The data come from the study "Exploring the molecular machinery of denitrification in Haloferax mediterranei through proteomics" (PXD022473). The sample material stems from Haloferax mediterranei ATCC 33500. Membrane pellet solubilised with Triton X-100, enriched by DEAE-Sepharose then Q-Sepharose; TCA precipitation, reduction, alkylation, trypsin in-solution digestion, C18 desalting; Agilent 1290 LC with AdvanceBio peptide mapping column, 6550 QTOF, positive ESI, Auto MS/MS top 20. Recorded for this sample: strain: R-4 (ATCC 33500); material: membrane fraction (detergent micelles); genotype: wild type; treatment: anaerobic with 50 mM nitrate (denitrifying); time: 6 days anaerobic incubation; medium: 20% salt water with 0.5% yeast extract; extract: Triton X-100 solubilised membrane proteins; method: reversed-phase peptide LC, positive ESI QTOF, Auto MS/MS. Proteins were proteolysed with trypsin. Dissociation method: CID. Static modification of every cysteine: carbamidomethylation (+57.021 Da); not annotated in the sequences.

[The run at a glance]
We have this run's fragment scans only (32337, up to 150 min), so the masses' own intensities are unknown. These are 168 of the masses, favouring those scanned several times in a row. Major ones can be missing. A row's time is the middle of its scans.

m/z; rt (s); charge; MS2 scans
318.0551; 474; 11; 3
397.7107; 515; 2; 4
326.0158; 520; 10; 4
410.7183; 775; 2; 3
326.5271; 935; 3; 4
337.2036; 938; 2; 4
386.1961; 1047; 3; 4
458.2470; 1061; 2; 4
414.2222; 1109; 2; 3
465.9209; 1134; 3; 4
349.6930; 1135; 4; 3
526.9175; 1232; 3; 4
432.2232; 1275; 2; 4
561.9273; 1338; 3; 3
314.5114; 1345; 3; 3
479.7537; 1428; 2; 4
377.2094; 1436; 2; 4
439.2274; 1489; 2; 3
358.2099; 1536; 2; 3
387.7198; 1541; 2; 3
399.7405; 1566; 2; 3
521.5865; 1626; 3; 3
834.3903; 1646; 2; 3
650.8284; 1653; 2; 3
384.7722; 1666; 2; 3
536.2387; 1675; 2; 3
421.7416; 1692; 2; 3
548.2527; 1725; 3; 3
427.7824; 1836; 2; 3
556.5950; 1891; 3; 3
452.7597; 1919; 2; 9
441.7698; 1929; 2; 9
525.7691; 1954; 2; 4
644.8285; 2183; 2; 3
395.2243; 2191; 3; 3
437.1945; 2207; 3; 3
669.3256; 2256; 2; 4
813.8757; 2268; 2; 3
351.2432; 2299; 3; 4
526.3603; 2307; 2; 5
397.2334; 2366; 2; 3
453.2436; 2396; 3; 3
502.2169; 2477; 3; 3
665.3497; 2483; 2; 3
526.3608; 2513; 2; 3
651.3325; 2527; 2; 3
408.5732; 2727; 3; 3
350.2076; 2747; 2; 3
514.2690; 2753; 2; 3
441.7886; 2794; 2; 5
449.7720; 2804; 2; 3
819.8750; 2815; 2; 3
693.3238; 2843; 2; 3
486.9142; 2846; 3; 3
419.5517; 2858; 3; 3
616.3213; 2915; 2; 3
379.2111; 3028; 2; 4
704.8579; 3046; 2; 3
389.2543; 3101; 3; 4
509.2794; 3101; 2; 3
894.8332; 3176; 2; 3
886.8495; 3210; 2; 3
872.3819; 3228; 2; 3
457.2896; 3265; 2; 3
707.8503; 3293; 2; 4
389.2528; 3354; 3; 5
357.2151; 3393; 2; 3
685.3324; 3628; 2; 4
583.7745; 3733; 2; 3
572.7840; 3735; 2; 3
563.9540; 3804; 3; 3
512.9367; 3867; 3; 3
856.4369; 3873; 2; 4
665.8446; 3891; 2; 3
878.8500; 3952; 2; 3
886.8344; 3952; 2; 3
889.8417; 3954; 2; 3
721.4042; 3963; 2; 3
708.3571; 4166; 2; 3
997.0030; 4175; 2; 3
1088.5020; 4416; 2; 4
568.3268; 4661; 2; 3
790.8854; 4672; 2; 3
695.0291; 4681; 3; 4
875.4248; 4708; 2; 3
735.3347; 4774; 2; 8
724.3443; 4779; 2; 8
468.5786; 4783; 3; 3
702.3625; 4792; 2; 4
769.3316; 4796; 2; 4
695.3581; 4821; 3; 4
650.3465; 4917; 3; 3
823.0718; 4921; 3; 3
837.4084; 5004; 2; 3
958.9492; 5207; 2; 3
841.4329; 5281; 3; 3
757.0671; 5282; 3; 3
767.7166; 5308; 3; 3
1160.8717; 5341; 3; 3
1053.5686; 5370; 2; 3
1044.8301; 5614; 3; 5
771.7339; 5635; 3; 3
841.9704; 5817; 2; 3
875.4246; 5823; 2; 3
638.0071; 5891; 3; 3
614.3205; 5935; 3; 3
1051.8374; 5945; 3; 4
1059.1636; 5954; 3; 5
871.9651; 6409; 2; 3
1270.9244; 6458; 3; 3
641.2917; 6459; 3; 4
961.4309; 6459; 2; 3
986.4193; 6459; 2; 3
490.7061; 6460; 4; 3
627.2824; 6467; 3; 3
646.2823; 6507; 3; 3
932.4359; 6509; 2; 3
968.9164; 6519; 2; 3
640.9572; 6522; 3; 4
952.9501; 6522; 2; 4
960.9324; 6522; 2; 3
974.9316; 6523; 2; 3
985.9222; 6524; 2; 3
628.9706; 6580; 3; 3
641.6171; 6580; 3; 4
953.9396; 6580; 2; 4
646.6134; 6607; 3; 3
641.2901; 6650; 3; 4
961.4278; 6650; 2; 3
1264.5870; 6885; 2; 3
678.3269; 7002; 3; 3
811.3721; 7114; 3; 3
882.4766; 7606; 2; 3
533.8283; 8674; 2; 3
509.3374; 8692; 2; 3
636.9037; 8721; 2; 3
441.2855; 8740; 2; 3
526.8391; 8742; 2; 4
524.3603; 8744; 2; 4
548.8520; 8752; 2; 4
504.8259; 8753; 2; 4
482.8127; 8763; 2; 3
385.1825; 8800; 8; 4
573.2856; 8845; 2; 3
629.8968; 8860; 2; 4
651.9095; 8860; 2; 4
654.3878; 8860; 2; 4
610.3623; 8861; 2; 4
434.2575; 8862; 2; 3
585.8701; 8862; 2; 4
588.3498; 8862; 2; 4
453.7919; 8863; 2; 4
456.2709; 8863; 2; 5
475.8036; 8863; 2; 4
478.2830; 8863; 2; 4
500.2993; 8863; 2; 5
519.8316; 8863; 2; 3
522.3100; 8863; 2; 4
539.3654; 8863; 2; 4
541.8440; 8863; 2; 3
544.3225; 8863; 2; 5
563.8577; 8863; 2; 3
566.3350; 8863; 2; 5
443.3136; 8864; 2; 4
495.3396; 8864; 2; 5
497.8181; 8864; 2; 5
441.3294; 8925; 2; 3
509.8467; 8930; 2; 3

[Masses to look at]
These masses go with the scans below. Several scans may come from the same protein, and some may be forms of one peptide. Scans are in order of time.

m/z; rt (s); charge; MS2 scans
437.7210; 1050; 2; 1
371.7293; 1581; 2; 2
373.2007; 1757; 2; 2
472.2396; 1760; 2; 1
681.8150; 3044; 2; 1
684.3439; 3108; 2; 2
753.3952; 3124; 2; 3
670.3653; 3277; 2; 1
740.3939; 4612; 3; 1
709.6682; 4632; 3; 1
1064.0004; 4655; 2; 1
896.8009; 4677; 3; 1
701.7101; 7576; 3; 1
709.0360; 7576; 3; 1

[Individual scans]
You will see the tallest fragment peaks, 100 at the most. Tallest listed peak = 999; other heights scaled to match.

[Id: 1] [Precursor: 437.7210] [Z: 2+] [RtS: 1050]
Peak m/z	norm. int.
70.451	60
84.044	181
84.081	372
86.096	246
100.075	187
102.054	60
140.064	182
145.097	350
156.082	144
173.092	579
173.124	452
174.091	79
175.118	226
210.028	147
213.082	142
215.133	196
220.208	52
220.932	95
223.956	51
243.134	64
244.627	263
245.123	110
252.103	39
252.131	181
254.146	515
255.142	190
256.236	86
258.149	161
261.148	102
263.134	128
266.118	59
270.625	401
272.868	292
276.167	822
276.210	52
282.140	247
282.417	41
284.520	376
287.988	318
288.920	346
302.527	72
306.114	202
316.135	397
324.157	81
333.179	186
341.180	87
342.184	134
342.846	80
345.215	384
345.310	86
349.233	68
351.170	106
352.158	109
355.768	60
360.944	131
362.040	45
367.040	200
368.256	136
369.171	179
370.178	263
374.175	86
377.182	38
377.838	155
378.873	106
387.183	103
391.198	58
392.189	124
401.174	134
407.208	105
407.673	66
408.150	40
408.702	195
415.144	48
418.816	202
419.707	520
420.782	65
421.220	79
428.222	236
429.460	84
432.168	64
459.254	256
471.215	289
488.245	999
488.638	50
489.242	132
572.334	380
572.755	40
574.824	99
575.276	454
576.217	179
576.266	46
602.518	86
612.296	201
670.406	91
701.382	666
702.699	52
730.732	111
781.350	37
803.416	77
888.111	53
Labelled peaks: y(1)+ at 175.12; y(2)+ at 276.17; y(3)+ at 391.20; y(4)+ at 488.25; y(4)++ at 244.63; y(5)+ at 575.28; b(4)+ at 387.18; y(4)-NH3+ at 471.22; b(3)-H2O+ at 282.14; b(4)-H2O+ at 369.17; a(1)+ at 102.05; E-H2O immonium at 84.04; L/I immonium at 86.10
Rank 1: EGLSPDTR, 90%

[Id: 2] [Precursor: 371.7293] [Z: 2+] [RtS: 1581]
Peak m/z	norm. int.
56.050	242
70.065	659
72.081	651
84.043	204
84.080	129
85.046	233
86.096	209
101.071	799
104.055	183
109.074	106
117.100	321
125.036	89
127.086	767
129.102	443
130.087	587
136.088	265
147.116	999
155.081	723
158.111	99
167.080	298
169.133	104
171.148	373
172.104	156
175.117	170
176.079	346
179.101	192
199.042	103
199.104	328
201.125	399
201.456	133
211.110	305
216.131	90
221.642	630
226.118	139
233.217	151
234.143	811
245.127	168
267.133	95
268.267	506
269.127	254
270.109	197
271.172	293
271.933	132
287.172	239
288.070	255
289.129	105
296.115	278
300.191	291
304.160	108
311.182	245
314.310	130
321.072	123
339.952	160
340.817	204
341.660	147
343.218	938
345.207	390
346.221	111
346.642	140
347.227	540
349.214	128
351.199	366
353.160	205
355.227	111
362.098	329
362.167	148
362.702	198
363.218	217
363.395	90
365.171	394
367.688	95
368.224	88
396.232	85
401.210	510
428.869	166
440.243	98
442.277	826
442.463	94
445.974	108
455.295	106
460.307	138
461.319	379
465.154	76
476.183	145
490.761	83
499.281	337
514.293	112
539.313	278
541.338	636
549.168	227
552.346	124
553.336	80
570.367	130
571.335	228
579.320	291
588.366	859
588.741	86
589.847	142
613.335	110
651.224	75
Labelled peaks: y(1)+ at 147.12; y(2)+ at 234.14; y(3)+ at 347.23; y(4)+ at 460.31; y(5)+ at 588.37; y(6)++ at 343.22; b(2)+ at 155.08; b(4)+ at 396.23; y(1)-H2O+ at 129.10; y(1)-NH3+ at 130.09; y(2)-H2O+ at 216.13; y(5)-H2O+ at 570.37; y(5)-NH3+ at 571.34; b(6)-NH3+ at 579.32; a(2)+ at 127.09; prec-NH3++ at 363.22; int PQLLS at 539.31; P immonium at 70.07; Q-NH3 immonium at 84.04; K-NH3 immonium at 84.08; L/I immonium at 86.10; Q immonium at 101.07
Rank 1: GPQLLSK, 90%

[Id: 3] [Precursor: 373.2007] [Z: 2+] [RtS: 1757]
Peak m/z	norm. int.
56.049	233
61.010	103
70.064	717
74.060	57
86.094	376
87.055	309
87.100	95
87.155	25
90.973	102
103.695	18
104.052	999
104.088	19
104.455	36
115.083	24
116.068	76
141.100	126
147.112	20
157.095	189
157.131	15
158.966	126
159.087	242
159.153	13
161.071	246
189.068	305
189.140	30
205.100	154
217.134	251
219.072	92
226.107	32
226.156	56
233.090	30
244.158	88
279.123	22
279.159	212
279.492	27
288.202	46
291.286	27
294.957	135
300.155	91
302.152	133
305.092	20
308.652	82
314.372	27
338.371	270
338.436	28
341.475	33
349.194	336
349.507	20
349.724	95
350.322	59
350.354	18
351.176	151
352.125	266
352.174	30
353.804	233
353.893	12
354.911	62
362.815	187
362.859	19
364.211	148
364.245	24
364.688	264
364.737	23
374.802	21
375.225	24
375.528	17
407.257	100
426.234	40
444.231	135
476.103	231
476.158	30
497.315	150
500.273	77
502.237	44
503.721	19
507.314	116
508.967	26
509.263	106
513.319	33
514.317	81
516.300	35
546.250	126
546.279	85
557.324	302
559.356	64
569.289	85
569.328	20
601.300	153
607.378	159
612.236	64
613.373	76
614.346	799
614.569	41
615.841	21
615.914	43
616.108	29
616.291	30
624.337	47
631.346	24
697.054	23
Labelled peaks: y(1)+ at 147.11; y(5)+ at 557.32; y(6)+ at 614.35; b(2)+ at 189.07; b(3)+ at 302.15; b(5)+ at 502.24; y(2)-H2O+ at 226.16; y(4)-H2O+ at 426.23; a(2)+ at 161.07; prec-NH3++ at 364.69; int GIE at 300.16; P immonium at 70.06; L/I immonium at 86.09; M immonium at 104.05
Rank 1: MGIEAPK, 95%

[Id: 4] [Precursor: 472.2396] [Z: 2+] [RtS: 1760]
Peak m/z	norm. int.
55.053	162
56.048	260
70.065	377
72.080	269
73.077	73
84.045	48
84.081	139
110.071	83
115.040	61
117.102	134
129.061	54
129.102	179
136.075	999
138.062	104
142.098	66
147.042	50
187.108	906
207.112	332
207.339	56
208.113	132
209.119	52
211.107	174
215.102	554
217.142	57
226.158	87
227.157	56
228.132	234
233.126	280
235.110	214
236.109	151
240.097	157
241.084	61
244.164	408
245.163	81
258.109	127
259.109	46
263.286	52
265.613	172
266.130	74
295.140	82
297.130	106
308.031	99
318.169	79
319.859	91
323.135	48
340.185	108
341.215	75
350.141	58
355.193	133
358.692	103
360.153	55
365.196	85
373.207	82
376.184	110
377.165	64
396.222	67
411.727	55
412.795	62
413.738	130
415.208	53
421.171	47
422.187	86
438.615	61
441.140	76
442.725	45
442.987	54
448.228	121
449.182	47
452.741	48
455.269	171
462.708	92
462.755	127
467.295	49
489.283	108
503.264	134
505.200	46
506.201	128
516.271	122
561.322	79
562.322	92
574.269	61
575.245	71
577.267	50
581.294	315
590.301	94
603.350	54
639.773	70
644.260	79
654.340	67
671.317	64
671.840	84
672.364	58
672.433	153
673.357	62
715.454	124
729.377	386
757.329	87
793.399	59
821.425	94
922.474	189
Labelled peaks: y(2)+ at 244.16; y(3)+ at 373.21; y(6)+ at 672.36; y(7)+ at 729.38; y(7)++ at 365.20; b(2)+ at 215.10; y(1)-H2O+ at 129.10; y(3)-H2O+ at 355.19; y(6)-H2O+ at 654.34; a(2)+ at 187.11; int GGL at 228.13; P immonium at 70.07; V immonium at 72.08; E-H2O immonium at 84.05; K-NH3 immonium at 84.08
Rank 1: DVGGLEEPK, 98%

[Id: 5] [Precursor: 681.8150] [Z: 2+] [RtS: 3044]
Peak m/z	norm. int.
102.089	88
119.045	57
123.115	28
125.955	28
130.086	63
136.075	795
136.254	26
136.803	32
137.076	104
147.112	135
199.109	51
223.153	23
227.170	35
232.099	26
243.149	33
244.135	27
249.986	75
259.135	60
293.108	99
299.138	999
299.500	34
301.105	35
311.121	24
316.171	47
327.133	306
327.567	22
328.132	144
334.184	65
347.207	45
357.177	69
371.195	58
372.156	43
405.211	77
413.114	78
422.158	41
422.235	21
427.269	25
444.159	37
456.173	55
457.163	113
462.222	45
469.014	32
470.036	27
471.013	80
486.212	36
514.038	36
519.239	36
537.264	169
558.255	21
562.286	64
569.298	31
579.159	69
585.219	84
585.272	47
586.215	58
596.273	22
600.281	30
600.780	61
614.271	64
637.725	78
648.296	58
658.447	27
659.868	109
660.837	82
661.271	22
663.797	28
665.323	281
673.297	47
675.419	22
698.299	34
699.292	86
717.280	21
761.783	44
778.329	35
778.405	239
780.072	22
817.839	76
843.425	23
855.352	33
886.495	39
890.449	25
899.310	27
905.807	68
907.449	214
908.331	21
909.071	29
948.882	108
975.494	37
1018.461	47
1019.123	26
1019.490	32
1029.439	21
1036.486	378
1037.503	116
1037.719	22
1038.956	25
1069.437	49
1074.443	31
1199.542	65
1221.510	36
Labelled peaks: y(1)+ at 147.11; y(3)+ at 422.24; y(4)+ at 537.26; y(5)+ at 665.32; y(6)+ at 778.41; y(7)+ at 907.45; y(8)+ at 1036.49; y(9)+ at 1199.54; y(9)++ at 600.28; b(2)+ at 327.13; b(3)+ at 456.17; b(4)+ at 585.22; b(5)+ at 698.30; b(8)+ at 1069.44; y(1)-NH3+ at 130.09; y(3)-NH3+ at 405.21; y(5)-NH3+ at 648.30; a(2)+ at 299.14; prec-NH3++ at 673.30; int IQD at 357.18; Y immonium at 136.08
Rank 1: YYEEIQDQFK, 99%

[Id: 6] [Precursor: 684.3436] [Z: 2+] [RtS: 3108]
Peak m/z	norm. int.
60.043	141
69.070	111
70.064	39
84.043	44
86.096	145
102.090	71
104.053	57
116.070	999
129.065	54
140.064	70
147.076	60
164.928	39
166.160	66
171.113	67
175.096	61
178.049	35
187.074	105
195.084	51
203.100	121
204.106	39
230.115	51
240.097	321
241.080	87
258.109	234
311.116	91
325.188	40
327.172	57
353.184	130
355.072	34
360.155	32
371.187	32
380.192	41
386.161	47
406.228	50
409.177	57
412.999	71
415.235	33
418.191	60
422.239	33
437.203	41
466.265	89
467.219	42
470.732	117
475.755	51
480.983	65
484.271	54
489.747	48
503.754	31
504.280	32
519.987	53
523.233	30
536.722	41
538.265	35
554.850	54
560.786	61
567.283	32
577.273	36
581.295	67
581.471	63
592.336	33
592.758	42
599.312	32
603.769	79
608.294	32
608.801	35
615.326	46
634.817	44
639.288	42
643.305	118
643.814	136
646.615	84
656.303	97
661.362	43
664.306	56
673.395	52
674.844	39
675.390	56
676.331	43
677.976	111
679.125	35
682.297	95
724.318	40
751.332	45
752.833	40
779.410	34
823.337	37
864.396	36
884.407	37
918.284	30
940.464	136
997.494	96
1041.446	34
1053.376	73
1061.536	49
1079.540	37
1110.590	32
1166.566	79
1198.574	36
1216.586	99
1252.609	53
Labelled peaks: y(1)+ at 116.07; y(2)+ at 203.10; y(4)+ at 418.19; y(6)+ at 656.30; y(8)+ at 884.41; y(9)+ at 997.49; y(10)+ at 1110.59; b(2)+ at 258.11; b(3)+ at 371.19; b(4)+ at 484.27; b(5)+ at 599.31; b(8)++ at 475.76; b(11)+ at 1252.61; b(2)-H2O+ at 240.10; b(2)-NH3+ at 241.08; b(3)-H2O+ at 353.18; b(4)-H2O+ at 466.27; b(5)-H2O+ at 581.30; b(9)-NH3+ at 1061.54; a(2)+ at 230.12; int DIHT at 467.22; S immonium at 60.04; P immonium at 70.06; E-H2O immonium at 84.04; L/I immonium at 86.10
Rank 1: EQILDIHTQSSP, 99%

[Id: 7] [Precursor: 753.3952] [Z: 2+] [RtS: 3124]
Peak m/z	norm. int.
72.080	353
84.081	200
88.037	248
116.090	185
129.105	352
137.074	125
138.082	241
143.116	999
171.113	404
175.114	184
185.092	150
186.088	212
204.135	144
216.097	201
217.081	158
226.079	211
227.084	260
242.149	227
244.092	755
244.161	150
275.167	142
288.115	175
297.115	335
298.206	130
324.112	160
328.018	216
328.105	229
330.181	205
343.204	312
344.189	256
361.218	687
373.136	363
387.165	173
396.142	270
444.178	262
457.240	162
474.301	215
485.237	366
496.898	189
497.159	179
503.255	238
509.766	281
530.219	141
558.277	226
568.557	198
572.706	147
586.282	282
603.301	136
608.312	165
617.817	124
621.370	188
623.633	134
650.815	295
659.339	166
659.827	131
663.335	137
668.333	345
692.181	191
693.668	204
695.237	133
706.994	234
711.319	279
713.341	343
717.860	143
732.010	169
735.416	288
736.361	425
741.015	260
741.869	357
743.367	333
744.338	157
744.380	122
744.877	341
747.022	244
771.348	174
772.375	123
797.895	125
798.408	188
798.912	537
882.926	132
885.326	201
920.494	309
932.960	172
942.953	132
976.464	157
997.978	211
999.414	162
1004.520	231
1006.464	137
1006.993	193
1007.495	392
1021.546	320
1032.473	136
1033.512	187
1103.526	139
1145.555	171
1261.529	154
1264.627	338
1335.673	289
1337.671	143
Labelled peaks: y(3)+ at 361.22; y(4)+ at 474.30; y(5)+ at 621.37; y(6)+ at 735.42; y(8)+ at 920.49; y(9)+ at 1021.55; y(11)+ at 1264.63; y(12)+ at 1335.67; y(12)++ at 668.33; y(13)++ at 717.86; b(2)+ at 171.11; b(3)+ at 242.15; b(5)+ at 485.24; b(6)+ at 586.28; b(10)+ at 1032.47; b(11)+ at 1145.56; y(3)-H2O+ at 343.20; y(3)-NH3+ at 344.19; y(9)-NH3+ at 1004.52; y(12)-H2O++ at 659.34; y(12)-NH3++ at 659.83; a(2)+ at 143.12; a(5)+ at 457.24; prec-H2O++ at 744.38; prec-NH3++ at 744.88; V immonium at 72.08
Rank 1: AVANETNANFISVR, 90%

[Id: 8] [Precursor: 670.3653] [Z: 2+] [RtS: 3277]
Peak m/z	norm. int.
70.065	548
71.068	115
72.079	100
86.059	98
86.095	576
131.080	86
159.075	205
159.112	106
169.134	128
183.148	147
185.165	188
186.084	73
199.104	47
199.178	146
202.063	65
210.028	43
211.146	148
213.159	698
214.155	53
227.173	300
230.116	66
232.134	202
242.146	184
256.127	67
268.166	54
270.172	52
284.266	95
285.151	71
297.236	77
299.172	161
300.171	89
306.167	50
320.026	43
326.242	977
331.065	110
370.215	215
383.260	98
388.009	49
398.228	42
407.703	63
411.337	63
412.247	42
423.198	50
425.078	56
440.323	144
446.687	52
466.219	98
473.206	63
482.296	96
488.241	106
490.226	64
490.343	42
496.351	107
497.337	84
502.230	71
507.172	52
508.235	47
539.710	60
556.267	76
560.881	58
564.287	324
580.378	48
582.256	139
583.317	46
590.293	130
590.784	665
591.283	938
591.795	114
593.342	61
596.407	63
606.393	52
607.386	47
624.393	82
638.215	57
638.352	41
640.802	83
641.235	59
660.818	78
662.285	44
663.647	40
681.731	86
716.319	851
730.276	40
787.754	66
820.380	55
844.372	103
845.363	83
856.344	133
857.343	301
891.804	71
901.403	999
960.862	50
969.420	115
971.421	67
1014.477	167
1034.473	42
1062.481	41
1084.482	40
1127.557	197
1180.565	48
Labelled peaks: y(4)+ at 490.23; y(6)+ at 716.32; y(7)+ at 844.37; y(8)+ at 901.40; y(9)+ at 1014.48; y(10)+ at 1127.56; y(10)++ at 564.29; b(2)+ at 213.16; b(3)+ at 326.24; b(5)+ at 496.35; y(4)-NH3+ at 473.21; b(6)-H2O+ at 606.39; b(6)-NH3+ at 607.39; a(2)+ at 185.17; int LI-CO at 199.18; int LI at 227.17; int IGQ at 299.17; P immonium at 70.07; V immonium at 72.08; L/I immonium at 86.10; P immonium iso1 at 71.07
Rank 1: LVLIGQPEEEGR, 99%

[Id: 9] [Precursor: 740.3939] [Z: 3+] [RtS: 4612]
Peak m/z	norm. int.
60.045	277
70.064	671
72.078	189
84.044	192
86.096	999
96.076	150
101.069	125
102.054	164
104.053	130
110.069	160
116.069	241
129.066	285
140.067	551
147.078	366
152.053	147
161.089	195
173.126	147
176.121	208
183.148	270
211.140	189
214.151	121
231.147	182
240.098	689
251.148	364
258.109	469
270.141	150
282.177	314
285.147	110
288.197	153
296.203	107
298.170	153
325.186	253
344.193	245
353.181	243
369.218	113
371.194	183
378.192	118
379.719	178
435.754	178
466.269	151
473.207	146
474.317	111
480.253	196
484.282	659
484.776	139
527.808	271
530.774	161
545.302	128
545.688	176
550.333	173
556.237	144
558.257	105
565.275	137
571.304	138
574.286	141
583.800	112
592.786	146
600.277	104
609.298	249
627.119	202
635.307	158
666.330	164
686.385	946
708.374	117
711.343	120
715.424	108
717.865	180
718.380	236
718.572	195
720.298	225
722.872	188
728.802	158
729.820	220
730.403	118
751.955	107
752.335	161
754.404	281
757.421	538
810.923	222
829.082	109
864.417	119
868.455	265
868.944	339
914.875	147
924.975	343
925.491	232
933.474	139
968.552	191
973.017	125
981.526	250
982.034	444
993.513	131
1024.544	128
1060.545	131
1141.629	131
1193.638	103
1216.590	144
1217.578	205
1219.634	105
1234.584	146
Relative to scan 6, this peptide measures about 851.49 Da heavier. Recurring here: that scan's b(2)+, b(3)+ and b(4)+.
Labelled peaks: y(6)+ at 686.39; y(7)+ at 757.42; y(8)++ at 435.75; y(10)++ at 527.81; y(11)+ at 1141.63; y(11)++ at 571.30; y(14)++ at 754.40; y(15)++ at 810.92; y(16)++ at 868.46; y(18)++ at 981.53; b(2)+ at 258.11; b(3)+ at 371.19; b(4)+ at 484.28; y(18)-NH3++ at 973.02; b(2)-H2O+ at 240.10; b(3)-H2O+ at 353.18; b(4)-H2O+ at 466.27; b(8)-NH3+ at 933.47; b(9)-H2O+ at 1060.55; b(9)-H2O++ at 530.77; b(10)-H2O++ at 574.29; b(11)-H2O+ at 1234.58; b(12)-H2O++ at 666.33; b(13)-H2O++ at 722.87; b(16)-H2O++ at 864.42; a(1)+ at 102.05; S immonium at 60.05; P immonium at 70.06; E-H2O immonium at 84.04; L/I immonium at 86.10; H immonium at 110.07; y(18)++ iso1 at 982.03
Rank 1: EQILDIHTQSSPLAPDVSLR, 99%

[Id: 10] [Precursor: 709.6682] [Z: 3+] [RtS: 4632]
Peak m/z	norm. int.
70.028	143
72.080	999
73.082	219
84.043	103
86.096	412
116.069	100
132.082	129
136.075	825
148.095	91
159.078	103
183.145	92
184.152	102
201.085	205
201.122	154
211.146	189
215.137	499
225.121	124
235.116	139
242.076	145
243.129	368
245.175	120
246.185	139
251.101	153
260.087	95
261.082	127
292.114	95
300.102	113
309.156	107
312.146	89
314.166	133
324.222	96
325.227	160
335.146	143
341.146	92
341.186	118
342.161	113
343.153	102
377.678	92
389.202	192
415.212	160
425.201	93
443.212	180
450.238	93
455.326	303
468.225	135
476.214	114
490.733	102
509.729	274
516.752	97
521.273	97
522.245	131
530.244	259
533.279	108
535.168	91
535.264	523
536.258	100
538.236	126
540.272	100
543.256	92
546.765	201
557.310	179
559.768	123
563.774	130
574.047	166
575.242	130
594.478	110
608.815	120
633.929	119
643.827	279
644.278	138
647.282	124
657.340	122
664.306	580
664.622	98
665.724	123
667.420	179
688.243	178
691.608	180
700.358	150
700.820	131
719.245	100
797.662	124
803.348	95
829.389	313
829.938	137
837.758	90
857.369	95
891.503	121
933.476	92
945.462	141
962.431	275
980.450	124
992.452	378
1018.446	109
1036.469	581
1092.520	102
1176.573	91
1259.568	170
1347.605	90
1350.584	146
Labelled peaks: y(2)+ at 335.15; y(4)+ at 535.26; y(5)+ at 664.31; y(6)++ at 389.20; y(9)+ at 1036.47; b(2)+ at 243.13; b(3)+ at 314.17; b(4)+ at 443.21; b(6)+ at 657.34; b(8)+ at 829.39; b(9)+ at 992.45; b(13)+ at 1350.58; y(5)-NH3+ at 647.28; y(8)-NH3+ at 962.43; y(9)-H2O+ at 1018.45; y(9)-H2O++ at 509.73; b(2)-H2O+ at 225.12; b(4)-H2O+ at 425.20; a(2)+ at 215.14; int AE at 201.09; int SI at 201.12; int GSD-H2O at 242.08; int GSD at 260.09; V immonium at 72.08; E-H2O immonium at 84.04; L/I immonium at 86.10; Y immonium at 136.08; V immonium iso1 at 73.08
Rank 1: EIAEITDGYVGSDLESICR, 99%

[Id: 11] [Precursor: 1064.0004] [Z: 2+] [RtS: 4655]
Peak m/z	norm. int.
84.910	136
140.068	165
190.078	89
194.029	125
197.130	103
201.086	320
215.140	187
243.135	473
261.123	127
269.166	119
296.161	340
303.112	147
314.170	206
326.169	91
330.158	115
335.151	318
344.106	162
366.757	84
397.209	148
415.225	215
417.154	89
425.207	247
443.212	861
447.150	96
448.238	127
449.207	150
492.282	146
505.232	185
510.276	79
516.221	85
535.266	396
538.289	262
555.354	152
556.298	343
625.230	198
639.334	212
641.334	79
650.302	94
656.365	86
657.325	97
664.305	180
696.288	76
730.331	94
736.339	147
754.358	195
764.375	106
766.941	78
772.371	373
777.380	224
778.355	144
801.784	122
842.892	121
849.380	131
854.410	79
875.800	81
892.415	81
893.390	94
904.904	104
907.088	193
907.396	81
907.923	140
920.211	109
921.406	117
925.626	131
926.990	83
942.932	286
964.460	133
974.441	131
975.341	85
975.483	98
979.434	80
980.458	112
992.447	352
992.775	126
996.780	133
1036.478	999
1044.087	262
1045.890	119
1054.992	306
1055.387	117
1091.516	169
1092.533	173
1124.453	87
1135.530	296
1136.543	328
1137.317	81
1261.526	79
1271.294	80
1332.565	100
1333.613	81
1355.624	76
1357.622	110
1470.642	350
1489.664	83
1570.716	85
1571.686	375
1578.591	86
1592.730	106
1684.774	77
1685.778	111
The same neutral mass as scan 10, at another charge and at about the same time. The peaks in common include scan 10's b(2)+, b(3)+, b(4)+, b(9)+, y(2)+, y(4)+, y(5)+ and y(9)+.
Labelled peaks: y(2)+ at 335.15; y(3)+ at 448.24; y(4)+ at 535.27; y(5)+ at 664.31; y(6)+ at 777.38; y(7)+ at 892.42; y(8)+ at 979.43; y(9)+ at 1036.48; y(10)+ at 1135.53; y(12)+ at 1355.62; y(13)+ at 1470.64; y(14)+ at 1571.69; y(15)+ at 1684.77; y(15)++ at 842.89; y(17)++ at 942.93; b(2)+ at 243.14; b(3)+ at 314.17; b(4)+ at 443.21; b(5)+ at 556.30; b(7)+ at 772.37; b(9)+ at 992.45; b(10)+ at 1091.52; b(15)+ at 1592.73; b(3)-H2O+ at 296.16; b(4)-H2O+ at 425.21; b(5)-H2O+ at 538.29; b(6)-H2O+ at 639.33; b(7)-H2O+ at 754.36; b(9)-H2O+ at 974.44; a(2)+ at 215.14; a(9)+ at 964.46; prec-H2O++ at 1054.99; int AE at 201.09; y(10)+ iso1 at 1136.54; y(15)+ iso1 at 1685.78
Rank 1: EIAEITDGYVGSDLESICR, 99%

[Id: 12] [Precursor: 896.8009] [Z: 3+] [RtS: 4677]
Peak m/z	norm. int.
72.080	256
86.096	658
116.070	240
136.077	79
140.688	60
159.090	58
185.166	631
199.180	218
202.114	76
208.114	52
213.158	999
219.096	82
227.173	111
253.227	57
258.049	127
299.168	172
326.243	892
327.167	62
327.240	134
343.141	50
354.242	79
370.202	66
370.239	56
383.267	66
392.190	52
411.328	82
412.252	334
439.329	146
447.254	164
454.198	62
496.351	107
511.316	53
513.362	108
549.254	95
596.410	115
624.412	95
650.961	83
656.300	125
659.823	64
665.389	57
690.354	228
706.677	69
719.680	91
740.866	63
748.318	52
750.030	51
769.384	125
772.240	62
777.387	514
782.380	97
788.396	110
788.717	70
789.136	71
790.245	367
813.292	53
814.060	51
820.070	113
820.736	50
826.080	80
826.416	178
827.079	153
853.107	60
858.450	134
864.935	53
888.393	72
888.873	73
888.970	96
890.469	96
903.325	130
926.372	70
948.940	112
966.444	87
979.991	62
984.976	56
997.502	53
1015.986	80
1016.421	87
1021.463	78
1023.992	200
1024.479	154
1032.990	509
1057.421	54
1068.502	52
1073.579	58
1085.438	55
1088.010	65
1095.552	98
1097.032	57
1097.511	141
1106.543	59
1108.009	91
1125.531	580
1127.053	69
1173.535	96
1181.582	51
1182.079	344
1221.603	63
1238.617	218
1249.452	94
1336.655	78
Compared with scan 6, this peptide measures about 1320.71 Da heavier. Shared peaks include that scan's y(1)+, y(6)+ and y(9)+.
Labelled peaks: y(1)+ at 116.07; y(6)+ at 656.30; y(7)+ at 769.38; y(9)+ at 997.50; y(11)+ at 1238.62; y(18)++ at 1032.99; y(19)++ at 1097.03; y(20)++ at 1125.53; y(21)++ at 1182.08; y(22)+++ at 826.08; b(2)+ at 213.16; b(3)+ at 326.24; b(4)+ at 439.33; b(5)+ at 496.35; b(6)+ at 624.41; y(11)-NH3+ at 1221.60; y(14)-NH3++ at 782.38; y(18)-H2O++ at 1023.99; y(18)-NH3++ at 1024.48; y(19)-H2O++ at 1088.01; a(2)+ at 185.17; a(6)+ at 596.41; int VLIG at 383.27; int LIGQ at 412.25; V immonium at 72.08; L/I immonium at 86.10; y(22)+++ iso1 at 826.42
Rank 1: LVLIGQPEEEGREQILDIHTQSSP, 90%

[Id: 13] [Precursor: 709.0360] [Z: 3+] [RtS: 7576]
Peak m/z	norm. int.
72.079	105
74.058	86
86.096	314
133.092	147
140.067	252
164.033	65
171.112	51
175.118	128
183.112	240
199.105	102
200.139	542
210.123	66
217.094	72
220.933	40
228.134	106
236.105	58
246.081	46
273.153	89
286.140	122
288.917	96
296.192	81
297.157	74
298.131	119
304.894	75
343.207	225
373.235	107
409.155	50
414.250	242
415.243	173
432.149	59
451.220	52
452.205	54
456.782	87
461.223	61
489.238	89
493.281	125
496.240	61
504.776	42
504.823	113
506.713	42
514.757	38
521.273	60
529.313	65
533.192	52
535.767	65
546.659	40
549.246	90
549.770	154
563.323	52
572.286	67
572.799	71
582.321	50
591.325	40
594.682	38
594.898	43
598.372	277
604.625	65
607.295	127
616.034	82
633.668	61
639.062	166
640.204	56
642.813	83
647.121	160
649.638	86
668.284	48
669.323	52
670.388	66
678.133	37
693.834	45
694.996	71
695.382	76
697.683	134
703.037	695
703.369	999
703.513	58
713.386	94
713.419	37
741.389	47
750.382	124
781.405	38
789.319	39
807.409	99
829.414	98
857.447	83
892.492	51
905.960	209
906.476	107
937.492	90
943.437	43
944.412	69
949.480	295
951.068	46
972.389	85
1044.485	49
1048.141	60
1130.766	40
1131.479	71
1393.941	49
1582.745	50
Labelled peaks: y(1)+ at 175.12; y(3)+ at 343.21; y(4)+ at 414.25; y(6)+ at 598.37; y(7)+ at 713.39; y(12)++ at 693.83; y(13)++ at 750.38; y(15)++ at 857.45; y(16)++ at 905.96; y(17)++ at 949.48; b(2)+ at 228.13; y(7)-H2O+ at 695.38; y(9)-H2O+ at 937.49; b(2)-H2O+ at 210.12; b(3)-H2O+ at 297.16; b(5)-NH3+ at 496.24; a(2)+ at 200.14; prec-H2O+++ at 703.04; prec-NH3+++ at 703.37; int PT-CO at 171.11; int PT at 199.11; int SPT at 286.14; int FFD(na) at 432.15; V immonium at 72.08; L/I immonium at 86.10
Rank 1: QVSPTIIFFDELDALAPAR plus a sodium ion in place of a proton (+21.982 Da), site not determined, 90%

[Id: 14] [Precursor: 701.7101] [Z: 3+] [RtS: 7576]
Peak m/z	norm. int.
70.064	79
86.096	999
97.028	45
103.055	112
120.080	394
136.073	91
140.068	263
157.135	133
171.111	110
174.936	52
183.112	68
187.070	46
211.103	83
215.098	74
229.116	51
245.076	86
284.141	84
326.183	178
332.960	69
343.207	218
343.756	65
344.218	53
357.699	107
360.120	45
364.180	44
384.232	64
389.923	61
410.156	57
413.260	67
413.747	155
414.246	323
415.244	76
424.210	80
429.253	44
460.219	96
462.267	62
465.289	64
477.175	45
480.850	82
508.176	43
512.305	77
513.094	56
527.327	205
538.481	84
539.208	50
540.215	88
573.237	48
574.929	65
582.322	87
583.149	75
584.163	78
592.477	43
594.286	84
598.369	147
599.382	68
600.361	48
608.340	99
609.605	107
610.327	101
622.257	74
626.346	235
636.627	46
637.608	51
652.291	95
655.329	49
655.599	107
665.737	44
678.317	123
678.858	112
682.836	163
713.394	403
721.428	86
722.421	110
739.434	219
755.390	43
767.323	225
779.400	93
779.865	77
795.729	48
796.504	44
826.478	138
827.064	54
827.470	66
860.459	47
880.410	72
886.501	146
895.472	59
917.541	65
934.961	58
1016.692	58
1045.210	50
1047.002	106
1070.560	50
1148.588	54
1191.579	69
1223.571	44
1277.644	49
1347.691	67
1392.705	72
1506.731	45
Against scan 13, this peptide measures about 21.98 Da lighter. The peaks in common include that scan's y(3)+, y(4)+, y(6)+ and y(7)+. Shifted by that mass, divided by the ion's charge: that scan's y(12)++ to 682.84.
Labelled peaks: y(3)+ at 343.21; y(4)+ at 414.25; y(5)+ at 527.33; y(6)+ at 598.37; y(7)+ at 713.39; y(8)+ at 826.48; y(8)++ at 413.75; y(10)+ at 1070.56; y(12)++ at 682.84; b(6)+ at 626.35; b(7)+ at 739.43; b(8)+ at 886.50; b(10)+ at 1148.59; b(11)+ at 1277.64; y(3)-NH3+ at 326.18; b(6)-H2O+ at 608.34; b(7)-H2O+ at 721.43; b(7)-NH3+ at 722.42; int DA at 187.07; int LD at 229.12; int DE at 245.08; P immonium at 70.06; L/I immonium at 86.10; F immonium at 120.08
Rank 1: QVSPTIIFFDELDALAPAR, 99%

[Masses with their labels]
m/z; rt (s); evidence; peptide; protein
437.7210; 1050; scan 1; EGLSPDTR; aaa
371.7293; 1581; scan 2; GPQLLSK; aaa
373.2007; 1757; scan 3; MGIEAPK; aaa
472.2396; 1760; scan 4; DVGGLEEPK; aaa
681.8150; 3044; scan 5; YYEEIQDQFK; aaa
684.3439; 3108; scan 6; EQILDIHTQSSP; aaa
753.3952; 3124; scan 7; AVANETNANFISVR; aaa
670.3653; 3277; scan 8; LVLIGQPEEEGR; aaa
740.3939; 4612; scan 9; EQILDIHTQSSPLAPDVSLR; aaa
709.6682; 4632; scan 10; EIAEITDGYVGSDLESICR; aaa
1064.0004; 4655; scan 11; EIAEITDGYVGSDLESICR; aaa
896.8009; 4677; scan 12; LVLIGQPEEEGREQILDIHTQSSP; aaa
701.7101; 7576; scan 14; QVSPTIIFFDELDALAPAR; aaa
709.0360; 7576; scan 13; QVSPTIIFFDELDALAPAR with a sodium ion in place of a proton (+21.982 Da) (unlocalised); aaa

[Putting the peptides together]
- Scans 1, 2, 3, 4, 5, 6, 7, 8, 9, 10, 11, 12, 13 and 14: 12 peptides of AAA family ATPase (aaa, I3R764). These scans cover residues 463-471, 491-497, 515-535, 553-571, 625-675, 714-723 and 728-735 of its 742 residues.